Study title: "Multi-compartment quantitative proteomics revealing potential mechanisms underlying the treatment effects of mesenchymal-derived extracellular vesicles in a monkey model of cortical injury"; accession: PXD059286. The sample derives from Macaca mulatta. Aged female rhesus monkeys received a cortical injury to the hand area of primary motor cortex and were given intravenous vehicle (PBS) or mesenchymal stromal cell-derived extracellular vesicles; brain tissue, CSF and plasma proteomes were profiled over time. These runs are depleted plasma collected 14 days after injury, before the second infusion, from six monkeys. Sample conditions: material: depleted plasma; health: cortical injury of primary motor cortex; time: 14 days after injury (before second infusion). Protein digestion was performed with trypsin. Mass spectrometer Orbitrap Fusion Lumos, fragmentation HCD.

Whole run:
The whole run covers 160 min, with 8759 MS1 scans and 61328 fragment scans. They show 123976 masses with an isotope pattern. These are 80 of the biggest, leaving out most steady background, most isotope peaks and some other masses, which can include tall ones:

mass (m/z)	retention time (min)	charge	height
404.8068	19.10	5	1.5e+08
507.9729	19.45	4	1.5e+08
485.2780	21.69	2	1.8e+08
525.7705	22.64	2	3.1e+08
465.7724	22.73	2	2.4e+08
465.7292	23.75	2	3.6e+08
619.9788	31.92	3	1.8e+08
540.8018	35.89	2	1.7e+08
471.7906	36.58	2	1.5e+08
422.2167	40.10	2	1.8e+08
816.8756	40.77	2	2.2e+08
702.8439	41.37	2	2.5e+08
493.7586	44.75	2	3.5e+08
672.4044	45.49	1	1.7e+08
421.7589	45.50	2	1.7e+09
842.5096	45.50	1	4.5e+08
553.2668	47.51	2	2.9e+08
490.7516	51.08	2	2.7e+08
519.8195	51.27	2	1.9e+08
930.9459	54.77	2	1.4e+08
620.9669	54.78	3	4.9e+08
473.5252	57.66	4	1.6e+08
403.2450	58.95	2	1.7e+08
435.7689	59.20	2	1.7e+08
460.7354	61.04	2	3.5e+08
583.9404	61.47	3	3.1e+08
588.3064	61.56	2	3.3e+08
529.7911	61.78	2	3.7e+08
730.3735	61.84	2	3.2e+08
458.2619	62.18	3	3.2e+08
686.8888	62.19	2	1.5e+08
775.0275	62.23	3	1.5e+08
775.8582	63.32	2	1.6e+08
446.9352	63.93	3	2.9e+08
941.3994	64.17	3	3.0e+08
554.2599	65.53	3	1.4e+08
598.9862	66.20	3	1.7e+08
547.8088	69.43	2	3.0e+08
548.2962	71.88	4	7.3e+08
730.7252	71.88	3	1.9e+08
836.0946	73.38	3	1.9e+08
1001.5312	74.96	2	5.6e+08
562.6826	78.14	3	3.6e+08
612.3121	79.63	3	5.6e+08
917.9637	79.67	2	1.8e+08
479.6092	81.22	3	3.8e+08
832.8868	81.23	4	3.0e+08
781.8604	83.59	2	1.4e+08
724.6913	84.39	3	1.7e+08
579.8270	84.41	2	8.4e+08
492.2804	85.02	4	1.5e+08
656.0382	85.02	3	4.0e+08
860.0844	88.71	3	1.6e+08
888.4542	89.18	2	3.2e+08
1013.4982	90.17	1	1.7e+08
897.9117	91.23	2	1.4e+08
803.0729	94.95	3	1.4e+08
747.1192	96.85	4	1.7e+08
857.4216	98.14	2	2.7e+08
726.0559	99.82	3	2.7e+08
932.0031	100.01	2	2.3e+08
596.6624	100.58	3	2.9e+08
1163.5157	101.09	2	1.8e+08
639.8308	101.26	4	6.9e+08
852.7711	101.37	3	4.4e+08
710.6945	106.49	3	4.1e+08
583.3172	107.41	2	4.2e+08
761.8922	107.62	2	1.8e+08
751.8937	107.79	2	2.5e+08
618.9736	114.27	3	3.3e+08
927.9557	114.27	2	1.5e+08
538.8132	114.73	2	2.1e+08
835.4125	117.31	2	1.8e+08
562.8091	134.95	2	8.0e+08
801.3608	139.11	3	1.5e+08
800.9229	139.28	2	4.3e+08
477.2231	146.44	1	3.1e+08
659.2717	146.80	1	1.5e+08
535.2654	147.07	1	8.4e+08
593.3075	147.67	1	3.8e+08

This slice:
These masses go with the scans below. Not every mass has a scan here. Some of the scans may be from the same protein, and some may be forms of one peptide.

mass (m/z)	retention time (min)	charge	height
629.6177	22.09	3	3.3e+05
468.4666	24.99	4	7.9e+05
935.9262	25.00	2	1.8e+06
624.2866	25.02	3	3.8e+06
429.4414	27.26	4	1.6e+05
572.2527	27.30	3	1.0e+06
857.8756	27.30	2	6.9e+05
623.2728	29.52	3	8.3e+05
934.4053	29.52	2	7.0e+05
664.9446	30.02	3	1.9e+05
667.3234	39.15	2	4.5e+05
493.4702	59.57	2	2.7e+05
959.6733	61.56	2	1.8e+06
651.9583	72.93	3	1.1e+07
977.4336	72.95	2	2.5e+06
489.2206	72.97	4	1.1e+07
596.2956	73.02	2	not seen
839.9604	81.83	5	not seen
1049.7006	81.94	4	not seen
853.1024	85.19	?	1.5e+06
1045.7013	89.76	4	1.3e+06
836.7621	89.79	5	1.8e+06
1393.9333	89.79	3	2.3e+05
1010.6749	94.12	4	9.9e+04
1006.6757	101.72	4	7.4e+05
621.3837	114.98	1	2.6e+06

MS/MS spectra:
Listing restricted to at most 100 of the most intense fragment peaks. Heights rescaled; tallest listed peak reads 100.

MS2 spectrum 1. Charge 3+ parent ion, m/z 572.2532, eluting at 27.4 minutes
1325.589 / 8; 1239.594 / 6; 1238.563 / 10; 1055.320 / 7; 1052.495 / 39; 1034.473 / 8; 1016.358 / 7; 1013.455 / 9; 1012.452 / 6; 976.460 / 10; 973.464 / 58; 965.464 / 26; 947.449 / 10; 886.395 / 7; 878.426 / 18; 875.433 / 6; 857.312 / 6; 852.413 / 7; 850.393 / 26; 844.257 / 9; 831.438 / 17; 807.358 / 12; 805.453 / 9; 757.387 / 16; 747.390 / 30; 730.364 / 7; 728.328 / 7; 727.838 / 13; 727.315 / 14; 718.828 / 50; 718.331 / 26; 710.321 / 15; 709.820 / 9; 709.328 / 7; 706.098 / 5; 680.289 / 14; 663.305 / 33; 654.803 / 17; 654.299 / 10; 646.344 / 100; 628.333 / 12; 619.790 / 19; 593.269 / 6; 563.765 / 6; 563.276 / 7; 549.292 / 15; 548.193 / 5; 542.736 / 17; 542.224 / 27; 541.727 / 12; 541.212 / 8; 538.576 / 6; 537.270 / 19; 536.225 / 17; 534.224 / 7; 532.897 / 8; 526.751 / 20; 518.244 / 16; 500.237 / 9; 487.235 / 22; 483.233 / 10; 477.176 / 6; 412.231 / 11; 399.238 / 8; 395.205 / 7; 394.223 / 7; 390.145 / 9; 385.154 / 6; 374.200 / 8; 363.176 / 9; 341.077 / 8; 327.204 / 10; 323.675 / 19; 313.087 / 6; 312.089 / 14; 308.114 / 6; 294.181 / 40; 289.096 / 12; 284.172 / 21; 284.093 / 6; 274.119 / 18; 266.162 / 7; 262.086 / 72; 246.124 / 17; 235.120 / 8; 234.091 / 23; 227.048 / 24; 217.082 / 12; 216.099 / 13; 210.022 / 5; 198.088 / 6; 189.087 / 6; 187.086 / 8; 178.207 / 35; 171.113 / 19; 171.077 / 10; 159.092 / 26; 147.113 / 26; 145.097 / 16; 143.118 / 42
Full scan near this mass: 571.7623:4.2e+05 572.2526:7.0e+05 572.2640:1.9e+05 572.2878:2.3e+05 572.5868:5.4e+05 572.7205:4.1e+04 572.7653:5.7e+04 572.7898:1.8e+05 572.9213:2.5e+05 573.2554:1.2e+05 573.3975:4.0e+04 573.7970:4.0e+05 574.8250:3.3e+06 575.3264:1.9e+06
Peptide matches:
  TC(+57.02)QSWSSMTPHQHK	99%
Interpreted peaks: 147.11 y1 | 159.09 W immonium | 198.09 internal QS-H2O | 216.10 internal QS | 234.09 a2 | 235.12 internal PH | 246.12 internal SW-CO | 262.09 b2 | 266.16 y2-H2O | 274.12 internal SW | 284.17 y2 | 289.10 internal C(+57.02)Q | 323.68 y5^2+ | 363.18 internal PHQ | 374.20 y6^2+ | 390.15 b3 | 394.22 y3-H2O | 395.21 y3-NH3 | 412.23 y3 | 477.18 b4 | 483.23 y8^2+ | 500.24 internal PHQH | 526.75 y9^2+ | 549.29 y4 | 619.79 y10^2+ | 646.34 y5 | 654.30 y11-H2O^2+ | 654.80 y11-H2O^2+ 13C | 663.31 y11^2+ | 718.33 y12-H2O^2+ | 718.83 y12-NH3^2+ | 730.36 y6-NH3 | 747.39 y6 | 807.36 y13^2+ | 878.43 y7 | 947.45 y8-H2O | 965.46 y8 | 1052.50 y9

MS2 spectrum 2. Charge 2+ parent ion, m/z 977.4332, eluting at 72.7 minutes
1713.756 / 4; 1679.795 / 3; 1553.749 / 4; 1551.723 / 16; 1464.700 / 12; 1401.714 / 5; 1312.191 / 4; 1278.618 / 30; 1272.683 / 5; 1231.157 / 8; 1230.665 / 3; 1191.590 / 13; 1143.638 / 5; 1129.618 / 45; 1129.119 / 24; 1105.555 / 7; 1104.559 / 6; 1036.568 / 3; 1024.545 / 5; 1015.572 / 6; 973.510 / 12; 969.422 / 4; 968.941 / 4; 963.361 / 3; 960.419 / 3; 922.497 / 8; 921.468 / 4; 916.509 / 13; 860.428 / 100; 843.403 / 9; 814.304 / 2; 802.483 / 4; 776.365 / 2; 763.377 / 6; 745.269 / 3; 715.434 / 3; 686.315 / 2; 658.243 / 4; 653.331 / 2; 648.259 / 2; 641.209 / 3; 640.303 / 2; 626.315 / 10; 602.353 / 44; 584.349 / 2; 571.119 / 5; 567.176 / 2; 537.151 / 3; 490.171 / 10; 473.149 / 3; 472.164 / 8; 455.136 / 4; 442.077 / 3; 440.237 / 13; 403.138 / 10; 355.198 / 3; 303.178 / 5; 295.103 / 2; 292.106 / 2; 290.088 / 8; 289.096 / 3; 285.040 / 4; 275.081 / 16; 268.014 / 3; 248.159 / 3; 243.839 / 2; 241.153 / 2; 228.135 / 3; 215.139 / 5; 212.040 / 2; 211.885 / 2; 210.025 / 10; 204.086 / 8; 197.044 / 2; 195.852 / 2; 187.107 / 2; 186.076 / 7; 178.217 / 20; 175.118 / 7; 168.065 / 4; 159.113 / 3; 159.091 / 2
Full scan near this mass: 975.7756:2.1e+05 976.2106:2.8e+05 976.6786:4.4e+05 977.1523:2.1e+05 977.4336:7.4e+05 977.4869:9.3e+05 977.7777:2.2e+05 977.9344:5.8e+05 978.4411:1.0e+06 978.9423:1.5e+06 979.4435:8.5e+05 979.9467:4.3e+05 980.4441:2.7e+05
Peptide matches:
  NC(+57.02)QSWSSMIPHWHQR	99%
Interpreted peaks: 159.09 W immonium | 175.12 y1 | 275.08 b2 | 289.10 internal C(+57.02)Q | 303.18 y2 | 403.14 b3 | 440.24 y3 | 472.16 b4-H2O | 473.15 b4-NH3 | 490.17 b4 | 626.32 y4 | 658.24 b5-H2O | 686.32 internal PHWHQ | 745.27 b6-H2O | 763.38 y5 | 776.37 y12^2+ | 843.40 y6-NH3 | 860.43 y6 | 963.36 b8-H2O | 973.51 y7 | 1104.56 y8 | 1105.56 y8 13C | 1191.59 y9 | 1278.62 y10 | 1464.70 y11 | 1551.72 y12 | 1679.80 y13

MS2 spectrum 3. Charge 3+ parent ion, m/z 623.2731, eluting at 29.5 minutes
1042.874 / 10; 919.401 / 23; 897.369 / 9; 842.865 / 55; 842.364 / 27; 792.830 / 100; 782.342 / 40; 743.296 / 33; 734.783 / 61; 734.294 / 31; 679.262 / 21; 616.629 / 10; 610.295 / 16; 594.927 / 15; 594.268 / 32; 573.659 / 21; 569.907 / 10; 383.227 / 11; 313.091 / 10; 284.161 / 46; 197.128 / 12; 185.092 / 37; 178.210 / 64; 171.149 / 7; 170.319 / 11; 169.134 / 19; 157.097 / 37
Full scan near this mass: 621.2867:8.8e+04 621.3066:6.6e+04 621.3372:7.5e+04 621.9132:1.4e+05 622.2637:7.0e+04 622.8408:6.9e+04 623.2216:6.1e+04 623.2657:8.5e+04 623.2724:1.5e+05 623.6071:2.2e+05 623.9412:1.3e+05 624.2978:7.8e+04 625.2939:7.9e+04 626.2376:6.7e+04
Peptide matches:
  SPVVQDC(+57.02)YHGDGQSYR	90%
Interpreted peaks: 157.10 a2 | 169.13 internal PV-CO | 185.09 b2 | 197.13 internal PV | 284.16 b3 | 383.23 b4 | 610.30 y5 | 679.26 y11^2+ | 734.29 y12-H2O^2+ | 734.78 y12-NH3^2+ | 743.30 y12^2+ | 782.34 y7 | 792.83 y13^2+ | 842.36 y14^2+ | 919.40 y8

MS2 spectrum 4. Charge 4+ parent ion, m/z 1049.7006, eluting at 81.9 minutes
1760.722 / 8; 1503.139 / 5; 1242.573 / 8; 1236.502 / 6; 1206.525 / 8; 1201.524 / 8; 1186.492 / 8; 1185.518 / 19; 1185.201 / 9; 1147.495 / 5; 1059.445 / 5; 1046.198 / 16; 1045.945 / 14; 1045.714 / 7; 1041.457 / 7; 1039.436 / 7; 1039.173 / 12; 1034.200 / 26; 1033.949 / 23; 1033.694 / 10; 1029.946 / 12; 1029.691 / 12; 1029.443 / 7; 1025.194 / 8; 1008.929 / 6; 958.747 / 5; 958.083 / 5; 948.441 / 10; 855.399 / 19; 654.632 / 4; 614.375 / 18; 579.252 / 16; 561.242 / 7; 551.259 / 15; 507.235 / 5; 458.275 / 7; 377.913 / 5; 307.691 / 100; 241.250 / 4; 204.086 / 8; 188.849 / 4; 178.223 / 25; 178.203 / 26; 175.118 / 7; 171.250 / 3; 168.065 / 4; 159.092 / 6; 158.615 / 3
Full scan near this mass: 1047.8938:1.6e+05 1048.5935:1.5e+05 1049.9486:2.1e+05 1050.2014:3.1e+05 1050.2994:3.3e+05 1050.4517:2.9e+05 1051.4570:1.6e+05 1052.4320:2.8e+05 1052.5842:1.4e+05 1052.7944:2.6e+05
Peptide matches:
  TPENHPNDDLTM(+15.99)NYC(+57.02)RNPDADTGPWC(+57.02)FTMDPSVRR	60%
  other	40%
Interpreted peaks: 159.09 W immonium | 175.12 y1 | 307.69 y5^2+ | 551.26 a5 | 561.24 b5-H2O | 579.25 b5 | 614.38 y5 | 855.40 y14^2+ | 948.44 y16^2+ | 1033.69 parent-CH4SO^4+ | 1033.95 parent-CH4SO^4+ 13C | 1034.20 parent-CH4SO^4+ 13C2 | 1045.95 y18-NH3^2+ | 1059.45 y26^3+ | 1186.49 b20^2+ | 1206.53 y30^3+ | 1760.72 y29^2+

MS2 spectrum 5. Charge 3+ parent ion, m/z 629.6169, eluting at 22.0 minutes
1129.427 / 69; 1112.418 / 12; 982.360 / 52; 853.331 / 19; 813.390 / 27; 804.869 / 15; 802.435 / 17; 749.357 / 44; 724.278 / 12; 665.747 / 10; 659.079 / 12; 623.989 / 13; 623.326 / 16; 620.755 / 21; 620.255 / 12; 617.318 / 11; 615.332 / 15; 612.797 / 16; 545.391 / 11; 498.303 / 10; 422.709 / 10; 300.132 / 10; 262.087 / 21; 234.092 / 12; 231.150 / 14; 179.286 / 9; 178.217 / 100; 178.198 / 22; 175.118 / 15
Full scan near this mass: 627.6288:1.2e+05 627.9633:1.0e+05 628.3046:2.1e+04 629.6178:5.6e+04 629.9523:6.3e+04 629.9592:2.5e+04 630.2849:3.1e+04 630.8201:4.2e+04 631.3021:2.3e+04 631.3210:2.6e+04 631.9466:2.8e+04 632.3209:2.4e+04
Against scan 1, the neutral mass is about 172.09 Da heavier. The peaks in common include scan 1's b2. Shifted by that mass, divided by the ion's charge: scan 1's y9^2+ to 612.80 (y10^2+ here), y11^2+ to 749.36 (y12^2+ here).
Peptide matches:
  TC(+57.02)QSWSSM(+15.99)TPHQHKR	90%
Interpreted peaks: 175.12 y1 | 234.09 a2 | 262.09 b2 | 612.80 y10^2+ | 724.28 b12^2+ | 749.36 y12^2+ | 802.44 y6 | 804.87 y13-NH3^2+ | 813.39 y13^2+

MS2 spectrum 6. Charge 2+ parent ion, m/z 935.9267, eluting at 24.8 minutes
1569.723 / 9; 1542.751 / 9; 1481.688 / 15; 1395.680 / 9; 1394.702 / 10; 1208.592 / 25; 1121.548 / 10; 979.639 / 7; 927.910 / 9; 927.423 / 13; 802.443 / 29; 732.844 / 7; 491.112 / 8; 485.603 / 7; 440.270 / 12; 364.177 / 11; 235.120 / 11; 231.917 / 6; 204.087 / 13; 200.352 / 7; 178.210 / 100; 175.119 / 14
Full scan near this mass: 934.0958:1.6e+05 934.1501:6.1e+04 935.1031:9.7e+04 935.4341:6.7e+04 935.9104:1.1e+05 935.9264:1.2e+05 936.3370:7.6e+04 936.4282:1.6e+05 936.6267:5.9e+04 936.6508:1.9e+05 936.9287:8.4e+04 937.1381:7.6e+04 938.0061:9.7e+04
Relative to scan 1, this peptide measures about 156.10 Da heavier. Shifted by that mass: scan 1's y2 to 440.27 (y3 here), y5 to 802.44 (y6 here), y8 to 1121.55 (y9 here), y9 to 1208.59 (y10 here).
Peptide matches:
  TC(+57.02)QSWSSMTPHQHKR	99%
Interpreted peaks: 175.12 y1 | 440.27 y3 | 732.84 y12-NH3^2+ | 802.44 y6 | 927.42 parent-NH3^2+ | 1121.55 y9 | 1208.59 y10 | 1394.70 y11 | 1481.69 y12

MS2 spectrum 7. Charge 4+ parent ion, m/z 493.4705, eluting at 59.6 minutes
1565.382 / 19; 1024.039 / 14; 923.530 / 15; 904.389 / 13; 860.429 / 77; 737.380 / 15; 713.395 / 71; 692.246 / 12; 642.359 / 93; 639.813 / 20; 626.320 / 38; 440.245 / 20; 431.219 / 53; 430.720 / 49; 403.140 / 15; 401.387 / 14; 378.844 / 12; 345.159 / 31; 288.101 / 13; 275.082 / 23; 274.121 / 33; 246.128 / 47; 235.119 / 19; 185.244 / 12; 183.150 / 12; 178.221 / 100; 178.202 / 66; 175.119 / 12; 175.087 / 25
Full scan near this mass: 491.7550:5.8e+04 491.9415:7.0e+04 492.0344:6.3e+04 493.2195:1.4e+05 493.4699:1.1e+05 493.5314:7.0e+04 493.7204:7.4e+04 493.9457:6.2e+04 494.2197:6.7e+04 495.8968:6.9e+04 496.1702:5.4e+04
Peptide matches:
  NC(+57.02)QSW(+15.99)SSMIPHWHQR with an M+1 precursor	85%
  NC(+57.02)QSWSSM(+15.99)IPHWHQR with an M+1 precursor	5%
Positional isomers that this scan does not fully resolve.
Interpreted peaks, taking the likeliest candidate: 175.12 y1 | 275.08 b2 | 403.14 b3 | 430.72 y6^2+ | 431.22 y6^2+ 13C | 626.32 y4 | 639.81 y10^2+ | 692.25 b5 | 860.43 y6

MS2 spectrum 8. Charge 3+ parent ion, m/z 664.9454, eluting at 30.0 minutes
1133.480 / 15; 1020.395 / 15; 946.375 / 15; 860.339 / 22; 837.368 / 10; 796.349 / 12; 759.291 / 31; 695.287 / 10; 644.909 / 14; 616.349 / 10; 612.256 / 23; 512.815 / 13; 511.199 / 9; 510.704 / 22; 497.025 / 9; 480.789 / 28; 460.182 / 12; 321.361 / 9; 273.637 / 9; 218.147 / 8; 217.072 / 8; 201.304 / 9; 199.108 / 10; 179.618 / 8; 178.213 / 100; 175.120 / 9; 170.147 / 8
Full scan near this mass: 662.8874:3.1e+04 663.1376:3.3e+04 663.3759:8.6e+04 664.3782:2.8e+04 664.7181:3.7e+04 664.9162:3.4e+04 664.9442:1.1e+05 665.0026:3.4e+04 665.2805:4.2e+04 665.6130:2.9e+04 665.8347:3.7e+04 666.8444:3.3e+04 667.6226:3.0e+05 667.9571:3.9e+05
Peptide matches:
  TPENHPNDDLTM(+15.99)NYC(+57.02)R	90%
Interpreted peaks: 175.12 y1 | 199.11 b2 | 510.70 b9^2+ | 612.26 y4 | 759.29 y5 | 860.34 y6 | 1020.40 b9 | 1133.48 b10

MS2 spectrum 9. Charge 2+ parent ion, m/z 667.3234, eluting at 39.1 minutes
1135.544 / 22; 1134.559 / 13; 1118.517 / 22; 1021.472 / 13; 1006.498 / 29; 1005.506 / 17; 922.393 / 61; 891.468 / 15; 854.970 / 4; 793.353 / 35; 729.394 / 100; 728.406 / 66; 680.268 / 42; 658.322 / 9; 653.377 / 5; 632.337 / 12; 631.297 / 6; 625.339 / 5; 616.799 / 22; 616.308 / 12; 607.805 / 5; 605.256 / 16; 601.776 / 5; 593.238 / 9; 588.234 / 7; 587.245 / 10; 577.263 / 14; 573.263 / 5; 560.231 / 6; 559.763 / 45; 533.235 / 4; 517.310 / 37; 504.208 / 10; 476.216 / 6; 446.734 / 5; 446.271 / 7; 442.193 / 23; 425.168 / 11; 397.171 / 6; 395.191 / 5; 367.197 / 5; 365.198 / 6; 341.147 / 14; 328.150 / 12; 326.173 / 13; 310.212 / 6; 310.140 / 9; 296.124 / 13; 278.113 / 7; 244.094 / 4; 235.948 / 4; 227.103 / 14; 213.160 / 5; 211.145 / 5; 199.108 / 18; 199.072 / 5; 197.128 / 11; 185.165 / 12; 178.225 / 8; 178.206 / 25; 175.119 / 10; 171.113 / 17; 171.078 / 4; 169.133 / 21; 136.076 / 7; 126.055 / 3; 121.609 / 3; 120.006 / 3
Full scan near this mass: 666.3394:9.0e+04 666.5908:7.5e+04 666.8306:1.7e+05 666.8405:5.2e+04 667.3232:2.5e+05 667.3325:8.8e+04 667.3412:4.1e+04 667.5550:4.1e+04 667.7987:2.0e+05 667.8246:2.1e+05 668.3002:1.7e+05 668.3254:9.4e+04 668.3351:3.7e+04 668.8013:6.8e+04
Peptide matches:
  TPENYPN(+0.98)AGLTR	99%
Interpreted peaks: 136.08 Y immonium | 171.11 a2 | 175.12 y1 | 199.11 b2 | 227.10 internal PE | 244.09 internal EN | 278.11 internal NY | 310.14 b3-H2O | 328.15 b3 | 341.15 internal PEN | 365.20 y7^2+ | 425.17 b4-NH3 | 442.19 b4 | 446.27 y4 | 446.73 y8^2+ | 504.21 internal PENY | 517.31 y5 | 559.76 y10-NH3^2+ | 577.26 a5 | 587.25 b5-H2O | 588.23 b5-NH3 | 605.26 b5 | 616.80 y11^2+ | 632.34 y6 | 658.32 parent-H2O^2+ | 729.39 y7 | 1006.50 y9 | 1118.52 y10-NH3 | 1135.54 y10

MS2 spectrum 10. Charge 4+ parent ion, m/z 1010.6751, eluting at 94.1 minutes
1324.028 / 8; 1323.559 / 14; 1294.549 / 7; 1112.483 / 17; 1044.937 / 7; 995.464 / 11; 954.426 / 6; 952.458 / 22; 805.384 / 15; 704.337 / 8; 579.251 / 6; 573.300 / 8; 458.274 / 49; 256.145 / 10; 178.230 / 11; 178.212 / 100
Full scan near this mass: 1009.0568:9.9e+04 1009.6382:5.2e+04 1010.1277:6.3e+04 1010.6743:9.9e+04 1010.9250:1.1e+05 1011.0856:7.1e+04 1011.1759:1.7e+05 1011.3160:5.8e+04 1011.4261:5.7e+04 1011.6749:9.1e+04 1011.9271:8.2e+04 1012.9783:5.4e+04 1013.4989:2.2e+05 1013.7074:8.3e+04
Peptide matches:
  TPENHPNDDLTM(+15.99)NYC(+57.02)RNPDADTGPWC(+57.02)FTMDPSVR	90%
Interpreted peaks: 458.27 y4 | 573.30 y5 | 579.25 b5 | 704.34 y6 | 805.38 y7 | 952.46 y8 | 1044.94 b17^2+ | 1112.48 y9 | 1294.55 b22^2+

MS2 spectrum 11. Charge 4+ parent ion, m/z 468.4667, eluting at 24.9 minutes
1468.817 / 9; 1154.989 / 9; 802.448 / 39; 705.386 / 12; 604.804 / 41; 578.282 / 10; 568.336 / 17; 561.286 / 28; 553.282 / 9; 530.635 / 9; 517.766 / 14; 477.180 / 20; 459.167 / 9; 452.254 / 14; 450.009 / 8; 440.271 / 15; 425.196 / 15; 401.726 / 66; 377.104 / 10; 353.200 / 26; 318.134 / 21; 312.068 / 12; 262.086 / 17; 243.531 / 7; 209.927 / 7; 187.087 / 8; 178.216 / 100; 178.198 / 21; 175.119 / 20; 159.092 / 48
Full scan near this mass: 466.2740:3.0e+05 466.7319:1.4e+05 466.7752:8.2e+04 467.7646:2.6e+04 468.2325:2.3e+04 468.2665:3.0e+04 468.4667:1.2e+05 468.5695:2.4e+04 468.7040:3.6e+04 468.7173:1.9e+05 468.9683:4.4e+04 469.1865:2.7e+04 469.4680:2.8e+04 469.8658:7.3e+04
The same neutral mass as scan 6, at another charge and at about the same time. Recurring here: scan 6's y1, y3 and y6.
Peptide matches:
  TC(+57.02)QSWSSMTPHQHKR	99%
Interpreted peaks: 159.09 W immonium | 175.12 y1 | 262.09 b2 | 353.20 y5^2+ | 401.73 y6^2+ | 440.27 y3 | 452.25 y7^2+ | 459.17 b4-H2O | 477.18 b4 | 517.77 y8^2+ | 561.29 y9^2+ | 568.34 y4 | 604.80 y10^2+ | 705.39 y5 | 802.45 y6

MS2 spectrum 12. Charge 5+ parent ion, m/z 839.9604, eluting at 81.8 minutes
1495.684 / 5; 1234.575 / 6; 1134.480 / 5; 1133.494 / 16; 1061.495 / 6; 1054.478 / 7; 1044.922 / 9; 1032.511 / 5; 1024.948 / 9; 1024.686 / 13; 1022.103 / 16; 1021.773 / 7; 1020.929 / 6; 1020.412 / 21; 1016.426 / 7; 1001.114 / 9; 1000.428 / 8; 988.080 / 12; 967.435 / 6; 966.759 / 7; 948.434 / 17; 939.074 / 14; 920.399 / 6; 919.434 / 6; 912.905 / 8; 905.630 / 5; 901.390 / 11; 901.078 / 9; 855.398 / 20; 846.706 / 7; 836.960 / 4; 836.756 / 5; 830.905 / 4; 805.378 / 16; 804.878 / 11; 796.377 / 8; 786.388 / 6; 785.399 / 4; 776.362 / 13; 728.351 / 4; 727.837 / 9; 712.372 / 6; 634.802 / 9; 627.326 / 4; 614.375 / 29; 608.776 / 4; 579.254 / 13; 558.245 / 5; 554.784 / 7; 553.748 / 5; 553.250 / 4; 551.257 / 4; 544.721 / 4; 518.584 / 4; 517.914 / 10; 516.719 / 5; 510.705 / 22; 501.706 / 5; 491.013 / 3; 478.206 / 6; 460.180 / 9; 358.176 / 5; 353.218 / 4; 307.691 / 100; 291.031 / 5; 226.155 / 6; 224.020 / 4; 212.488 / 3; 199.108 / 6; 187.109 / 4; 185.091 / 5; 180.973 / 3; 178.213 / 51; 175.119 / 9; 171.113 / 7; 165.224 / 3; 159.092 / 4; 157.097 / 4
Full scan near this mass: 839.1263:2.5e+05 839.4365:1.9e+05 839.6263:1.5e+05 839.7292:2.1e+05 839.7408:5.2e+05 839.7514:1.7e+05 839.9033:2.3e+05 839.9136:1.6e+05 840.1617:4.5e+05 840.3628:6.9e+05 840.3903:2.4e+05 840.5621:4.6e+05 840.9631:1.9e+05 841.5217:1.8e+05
Relative to scan 10, this peptide measures about 156.09 Da heavier. Recurring here: that scan's b5 and b17^2+. Shifted by that mass: that scan's y4 to 614.38 (y5 here).
Peptide matches:
  TPENHPNDDLTM(+15.99)NYC(+57.02)RNPDADTGPWC(+57.02)FTMDPSVRR	99%
Interpreted peaks: 157.10 internal PS-CO | 159.09 W immonium | 171.11 a2 | 175.12 y1 | 185.09 internal PS | 187.11 internal SV | 199.11 b2 | 307.69 y5^2+ | 478.21 internal PENH | 501.71 b9-H2O^2+ | 510.71 b9^2+ | 517.91 y12^3+ | 551.26 a5 | 554.78 y9^2+ | 558.25 b10-H2O^2+ | 579.25 b5 | 608.78 b11-H2O^2+ | 614.38 y5 | 634.80 y10^2+ | 712.37 y6-NH3 | 727.84 y11^2+ | 776.36 y12^2+ | 804.88 y13^2+ | 805.38 y13^2+ 13C | 846.71 y21^3+ | 855.40 y14^2+ | 901.08 y22^3+ | 912.91 y15^2+ | 939.07 y23^3+ | 948.43 y16^2+ | 988.08 y24^3+ | 1020.41 b9 | 1021.77 y25^3+ | 1022.10 y25^3+ 13C | 1044.92 b17^2+ | 1054.48 y18^2+ | 1133.49 b10

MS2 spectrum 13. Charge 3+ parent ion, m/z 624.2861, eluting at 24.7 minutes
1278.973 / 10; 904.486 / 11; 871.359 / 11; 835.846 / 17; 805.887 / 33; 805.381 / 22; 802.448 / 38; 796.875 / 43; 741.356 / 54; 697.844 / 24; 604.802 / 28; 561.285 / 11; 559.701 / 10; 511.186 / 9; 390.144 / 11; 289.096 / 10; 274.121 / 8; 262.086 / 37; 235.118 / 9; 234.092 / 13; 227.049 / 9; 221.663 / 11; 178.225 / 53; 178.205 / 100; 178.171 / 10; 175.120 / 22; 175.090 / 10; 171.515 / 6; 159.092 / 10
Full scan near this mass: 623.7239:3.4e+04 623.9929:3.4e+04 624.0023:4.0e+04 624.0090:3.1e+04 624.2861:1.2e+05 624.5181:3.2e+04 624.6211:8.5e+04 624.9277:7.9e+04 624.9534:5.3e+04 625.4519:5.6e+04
The same neutral mass as scan 11, in a different charge state and at about the same time. Shared peaks include scan 11's b2, y1, y6, y9^2+ and y10^2+.
Peptide matches:
  TC(+57.02)QSWSSMTPHQHKR	99%
Interpreted peaks: 159.09 W immonium | 175.12 y1 | 234.09 a2 | 235.12 internal PH | 262.09 b2 | 274.12 internal SW | 289.10 internal C(+57.02)Q | 390.14 b3 | 561.29 y9^2+ | 604.80 y10^2+ | 697.84 y11^2+ | 741.36 y12^2+ | 796.88 y13-NH3^2+ | 802.45 y6 | 805.38 y13^2+ | 805.89 y13^2+ 13C

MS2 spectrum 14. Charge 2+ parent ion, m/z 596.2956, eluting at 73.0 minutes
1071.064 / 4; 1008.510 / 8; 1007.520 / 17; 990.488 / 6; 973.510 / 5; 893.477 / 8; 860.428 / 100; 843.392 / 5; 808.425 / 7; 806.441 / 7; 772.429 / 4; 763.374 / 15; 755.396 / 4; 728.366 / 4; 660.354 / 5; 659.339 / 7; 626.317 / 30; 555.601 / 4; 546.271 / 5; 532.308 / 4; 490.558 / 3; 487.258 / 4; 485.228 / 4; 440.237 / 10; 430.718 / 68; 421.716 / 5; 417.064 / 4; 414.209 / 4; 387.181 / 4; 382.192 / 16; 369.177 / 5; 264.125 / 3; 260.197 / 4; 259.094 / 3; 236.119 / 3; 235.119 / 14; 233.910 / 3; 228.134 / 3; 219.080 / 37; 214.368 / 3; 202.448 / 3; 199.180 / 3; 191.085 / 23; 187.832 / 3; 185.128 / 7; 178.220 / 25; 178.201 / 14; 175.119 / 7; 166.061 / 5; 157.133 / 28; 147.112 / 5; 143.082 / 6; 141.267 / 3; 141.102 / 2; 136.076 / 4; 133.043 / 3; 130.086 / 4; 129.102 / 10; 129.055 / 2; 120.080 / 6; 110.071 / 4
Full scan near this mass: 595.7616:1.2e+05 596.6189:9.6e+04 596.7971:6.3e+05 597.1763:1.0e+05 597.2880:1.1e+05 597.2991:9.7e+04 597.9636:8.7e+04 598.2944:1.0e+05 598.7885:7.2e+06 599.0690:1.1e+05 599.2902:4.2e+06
Relative to scan 2, this peptide measures about 762.28 Da lighter. Recurring here: that scan's y1, y3, y4, y5, y6 and y7.
Peptide matches:
  SMIPHWHQR	99%
Interpreted peaks: 110.07 H immonium | 175.12 y1 | 191.09 a2 | 219.08 b2 | 235.12 internal PH | 382.19 y5^2+ | 430.72 y6^2+ | 440.24 y3 | 487.26 y7^2+ | 626.32 y4 | 763.37 y5 | 860.43 y6 | 973.51 y7

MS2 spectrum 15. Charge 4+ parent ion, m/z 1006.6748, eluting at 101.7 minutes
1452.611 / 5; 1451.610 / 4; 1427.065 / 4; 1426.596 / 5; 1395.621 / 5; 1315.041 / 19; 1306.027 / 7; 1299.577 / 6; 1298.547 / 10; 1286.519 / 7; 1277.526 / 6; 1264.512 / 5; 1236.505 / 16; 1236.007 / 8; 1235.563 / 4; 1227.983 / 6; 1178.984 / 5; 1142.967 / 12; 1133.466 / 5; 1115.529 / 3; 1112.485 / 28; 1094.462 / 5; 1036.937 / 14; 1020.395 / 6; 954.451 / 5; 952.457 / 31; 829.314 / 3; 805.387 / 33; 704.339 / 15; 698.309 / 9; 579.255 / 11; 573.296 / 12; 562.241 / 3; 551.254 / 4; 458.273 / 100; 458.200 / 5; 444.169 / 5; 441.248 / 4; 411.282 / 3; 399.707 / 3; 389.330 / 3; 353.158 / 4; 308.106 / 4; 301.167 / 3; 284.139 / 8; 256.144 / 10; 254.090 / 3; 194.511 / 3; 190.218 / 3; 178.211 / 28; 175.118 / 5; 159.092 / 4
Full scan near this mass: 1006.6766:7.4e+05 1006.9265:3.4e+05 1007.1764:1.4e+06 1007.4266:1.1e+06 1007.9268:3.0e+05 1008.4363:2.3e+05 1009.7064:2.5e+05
Compared with scan 10, this peptide measures about 16.00 Da lighter. The peaks in common include that scan's b5, y4, y5, y6, y7, y8 and y9. Shifted by that mass, divided by the ion's charge: scan 10's b17^2+ to 1036.94.
Peptide matches:
  TPENHPNDDLTMNYC(+57.02)RNPDADTGPWC(+57.02)FTMDPSVR	90%
Interpreted peaks: 159.09 W immonium | 175.12 y1 | 256.14 internal PW-CO | 284.14 internal PW | 308.11 internal C(+57.02)F | 441.25 y4-NH3 | 444.17 internal PWC(+57.02) | 458.27 y4 | 551.25 a5 | 573.30 y5 | 579.26 b5 | 698.31 y11^2+ | 704.34 y6 | 805.39 y7 | 952.46 y8 | 1020.40 b9 | 1036.94 b17^2+ | 1094.46 y9-H2O | 1112.49 y9 | 1133.47 b10 | 1142.97 b19^2+ | 1236.01 b21^2+ | 1236.51 b21^2+ 13C | 1264.51 y21-NH3^2+ | 1277.53 b22-H2O^2+ | 1286.52 b22^2+ | 1298.55 y10 | 1306.03 b23-H2O^2+ | 1315.04 b23^2+ | 1395.62 y11 | 1452.61 y12

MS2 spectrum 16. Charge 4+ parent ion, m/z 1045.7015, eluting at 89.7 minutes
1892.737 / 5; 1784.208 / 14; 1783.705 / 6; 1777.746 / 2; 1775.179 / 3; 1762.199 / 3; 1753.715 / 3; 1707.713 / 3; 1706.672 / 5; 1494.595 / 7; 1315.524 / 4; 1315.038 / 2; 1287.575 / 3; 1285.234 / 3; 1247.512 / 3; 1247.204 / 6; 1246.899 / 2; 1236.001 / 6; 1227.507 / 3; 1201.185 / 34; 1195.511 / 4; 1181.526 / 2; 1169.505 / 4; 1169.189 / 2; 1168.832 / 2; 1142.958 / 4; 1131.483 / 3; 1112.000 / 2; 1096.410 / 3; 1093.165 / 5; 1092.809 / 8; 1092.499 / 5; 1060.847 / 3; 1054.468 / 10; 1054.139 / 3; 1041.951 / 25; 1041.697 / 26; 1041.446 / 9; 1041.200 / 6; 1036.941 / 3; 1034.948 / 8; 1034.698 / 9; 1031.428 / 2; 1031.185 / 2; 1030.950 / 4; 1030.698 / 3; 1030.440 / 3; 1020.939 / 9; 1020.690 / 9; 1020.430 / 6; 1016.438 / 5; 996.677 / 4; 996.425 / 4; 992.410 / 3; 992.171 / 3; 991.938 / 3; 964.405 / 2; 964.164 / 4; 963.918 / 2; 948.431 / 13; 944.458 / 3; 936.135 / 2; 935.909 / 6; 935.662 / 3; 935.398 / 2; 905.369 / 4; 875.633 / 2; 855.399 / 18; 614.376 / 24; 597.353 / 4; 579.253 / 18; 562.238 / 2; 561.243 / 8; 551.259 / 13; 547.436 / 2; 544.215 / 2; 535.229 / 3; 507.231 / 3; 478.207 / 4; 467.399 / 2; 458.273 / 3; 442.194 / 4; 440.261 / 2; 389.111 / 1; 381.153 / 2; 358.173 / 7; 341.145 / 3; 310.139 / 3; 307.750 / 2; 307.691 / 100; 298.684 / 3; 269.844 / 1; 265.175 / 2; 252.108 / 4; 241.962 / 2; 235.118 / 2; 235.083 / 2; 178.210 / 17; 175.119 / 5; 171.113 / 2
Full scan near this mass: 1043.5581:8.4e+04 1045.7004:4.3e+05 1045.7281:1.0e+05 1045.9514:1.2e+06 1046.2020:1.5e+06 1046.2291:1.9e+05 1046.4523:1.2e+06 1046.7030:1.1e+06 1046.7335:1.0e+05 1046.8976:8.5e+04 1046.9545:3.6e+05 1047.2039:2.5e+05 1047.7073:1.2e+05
Against scan 12, this peptide measures about 15.99 Da lighter. Shared peaks include scan 12's b5, y1, y5, y5^2+, y14^2+, y16^2+ and y18^2+. Shifted by that mass, divided by the ion's charge: scan 12's b17^2+ to 1036.94, y25^3+ to 1016.44.
Peptide matches:
  TPENHPNDDLTMNYC(+57.02)RNPDADTGPWC(+57.02)FTMDPSVRR	90%
Interpreted peaks: 171.11 a2 | 175.12 y1 | 235.12 internal HP | 252.11 internal NH | 298.68 y5-H2O^2+ | 307.69 y5^2+ | 310.14 b3-H2O | 341.15 internal PEN | 381.15 internal ENH | 440.26 internal PSVR | 442.19 b4 | 478.21 internal PENH | 551.26 a5 | 561.24 b5-H2O | 579.25 b5 | 597.35 y5-NH3 | 614.38 y5 | 855.40 y14^2+ | 905.37 b8 | 944.46 y8-NH3 | 948.43 y16^2+ | 963.92 y32^4+ | 964.16 y32^4+ 13C | 1016.44 y25^3+ | 1036.94 b17^2+ | 1041.20 parent-H2O^4+ | 1041.45 parent-NH3^4+ | 1041.70 parent-NH3^4+ 13C | 1041.95 parent-NH3^4+ 13C2 | 1054.14 y26^3+ | 1054.47 y18^2+ | 1142.96 b19^2+ | 1168.83 y29^3+ | 1201.19 y30^3+ | 1236.00 b21^2+ | 1315.04 b23^2+ | 1775.18 b30-NH3^2+ | 1783.71 b30^2+ | 1784.21 b30^2+ 13C

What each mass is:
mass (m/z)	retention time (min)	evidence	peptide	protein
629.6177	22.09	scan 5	TC(+57.02)QSWSSM(+15.99)TPHQHKR	LPA
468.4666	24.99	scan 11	TC(+57.02)QSWSSMTPHQHKR	LPA
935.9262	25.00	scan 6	TC(+57.02)QSWSSMTPHQHKR	LPA
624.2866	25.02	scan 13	TC(+57.02)QSWSSMTPHQHKR	LPA
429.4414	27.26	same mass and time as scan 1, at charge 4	TC(+57.02)QSWSSMTPHQHK	LPA
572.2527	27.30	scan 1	TC(+57.02)QSWSSMTPHQHK	LPA
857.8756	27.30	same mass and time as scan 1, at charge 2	TC(+57.02)QSWSSMTPHQHK	LPA
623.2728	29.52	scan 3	SPVVQDC(+57.02)YHGDGQSYR	LPA
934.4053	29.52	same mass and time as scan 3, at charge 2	SPVVQDC(+57.02)YHGDGQSYR	LPA
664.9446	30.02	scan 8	TPENHPNDDLTM(+15.99)NYC(+57.02)R	LPA
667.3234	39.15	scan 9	TPENYPN(+0.98)AGLTR	LPA
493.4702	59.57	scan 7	NC(+57.02)QSW(+15.99)SSMIPHWHQR with an M+1 precursor (site uncertain)	LPA
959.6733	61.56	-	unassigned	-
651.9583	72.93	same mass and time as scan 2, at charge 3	NC(+57.02)QSWSSMIPHWHQR	LPA
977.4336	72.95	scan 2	NC(+57.02)QSWSSMIPHWHQR	LPA
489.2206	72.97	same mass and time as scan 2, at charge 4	NC(+57.02)QSWSSMIPHWHQR	LPA
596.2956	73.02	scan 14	SMIPHWHQR	LPA
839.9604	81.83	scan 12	TPENHPNDDLTM(+15.99)NYC(+57.02)RNPDADTGPWC(+57.02)FTMDPSVRR	LPA
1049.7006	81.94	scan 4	TPENHPNDDLTM(+15.99)NYC(+57.02)RNPDADTGPWC(+57.02)FTMDPSVRR (uncertain)	LPA, if the peptide is right
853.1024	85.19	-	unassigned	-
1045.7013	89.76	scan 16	TPENHPNDDLTMNYC(+57.02)RNPDADTGPWC(+57.02)FTMDPSVRR	LPA
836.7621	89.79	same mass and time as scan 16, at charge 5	TPENHPNDDLTMNYC(+57.02)RNPDADTGPWC(+57.02)FTMDPSVRR	LPA
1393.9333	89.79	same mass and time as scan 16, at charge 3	TPENHPNDDLTMNYC(+57.02)RNPDADTGPWC(+57.02)FTMDPSVRR	LPA
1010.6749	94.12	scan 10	TPENHPNDDLTM(+15.99)NYC(+57.02)RNPDADTGPWC(+57.02)FTMDPSVR	LPA
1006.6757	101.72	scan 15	TPENHPNDDLTMNYC(+57.02)RNPDADTGPWC(+57.02)FTMDPSVR	LPA
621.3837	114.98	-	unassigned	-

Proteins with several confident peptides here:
- Scans 1, 2, 3, 5, 6, 7, 8, 9, 10, 11, 12, 13, 14, 15 and 16: 9 peptides of Apolipoprotein(a) (LPA, P14417). These scans cover residues 948-963, 974-1000 and 1088-1137 of its 1420 residues. Scan 4 may belong here too.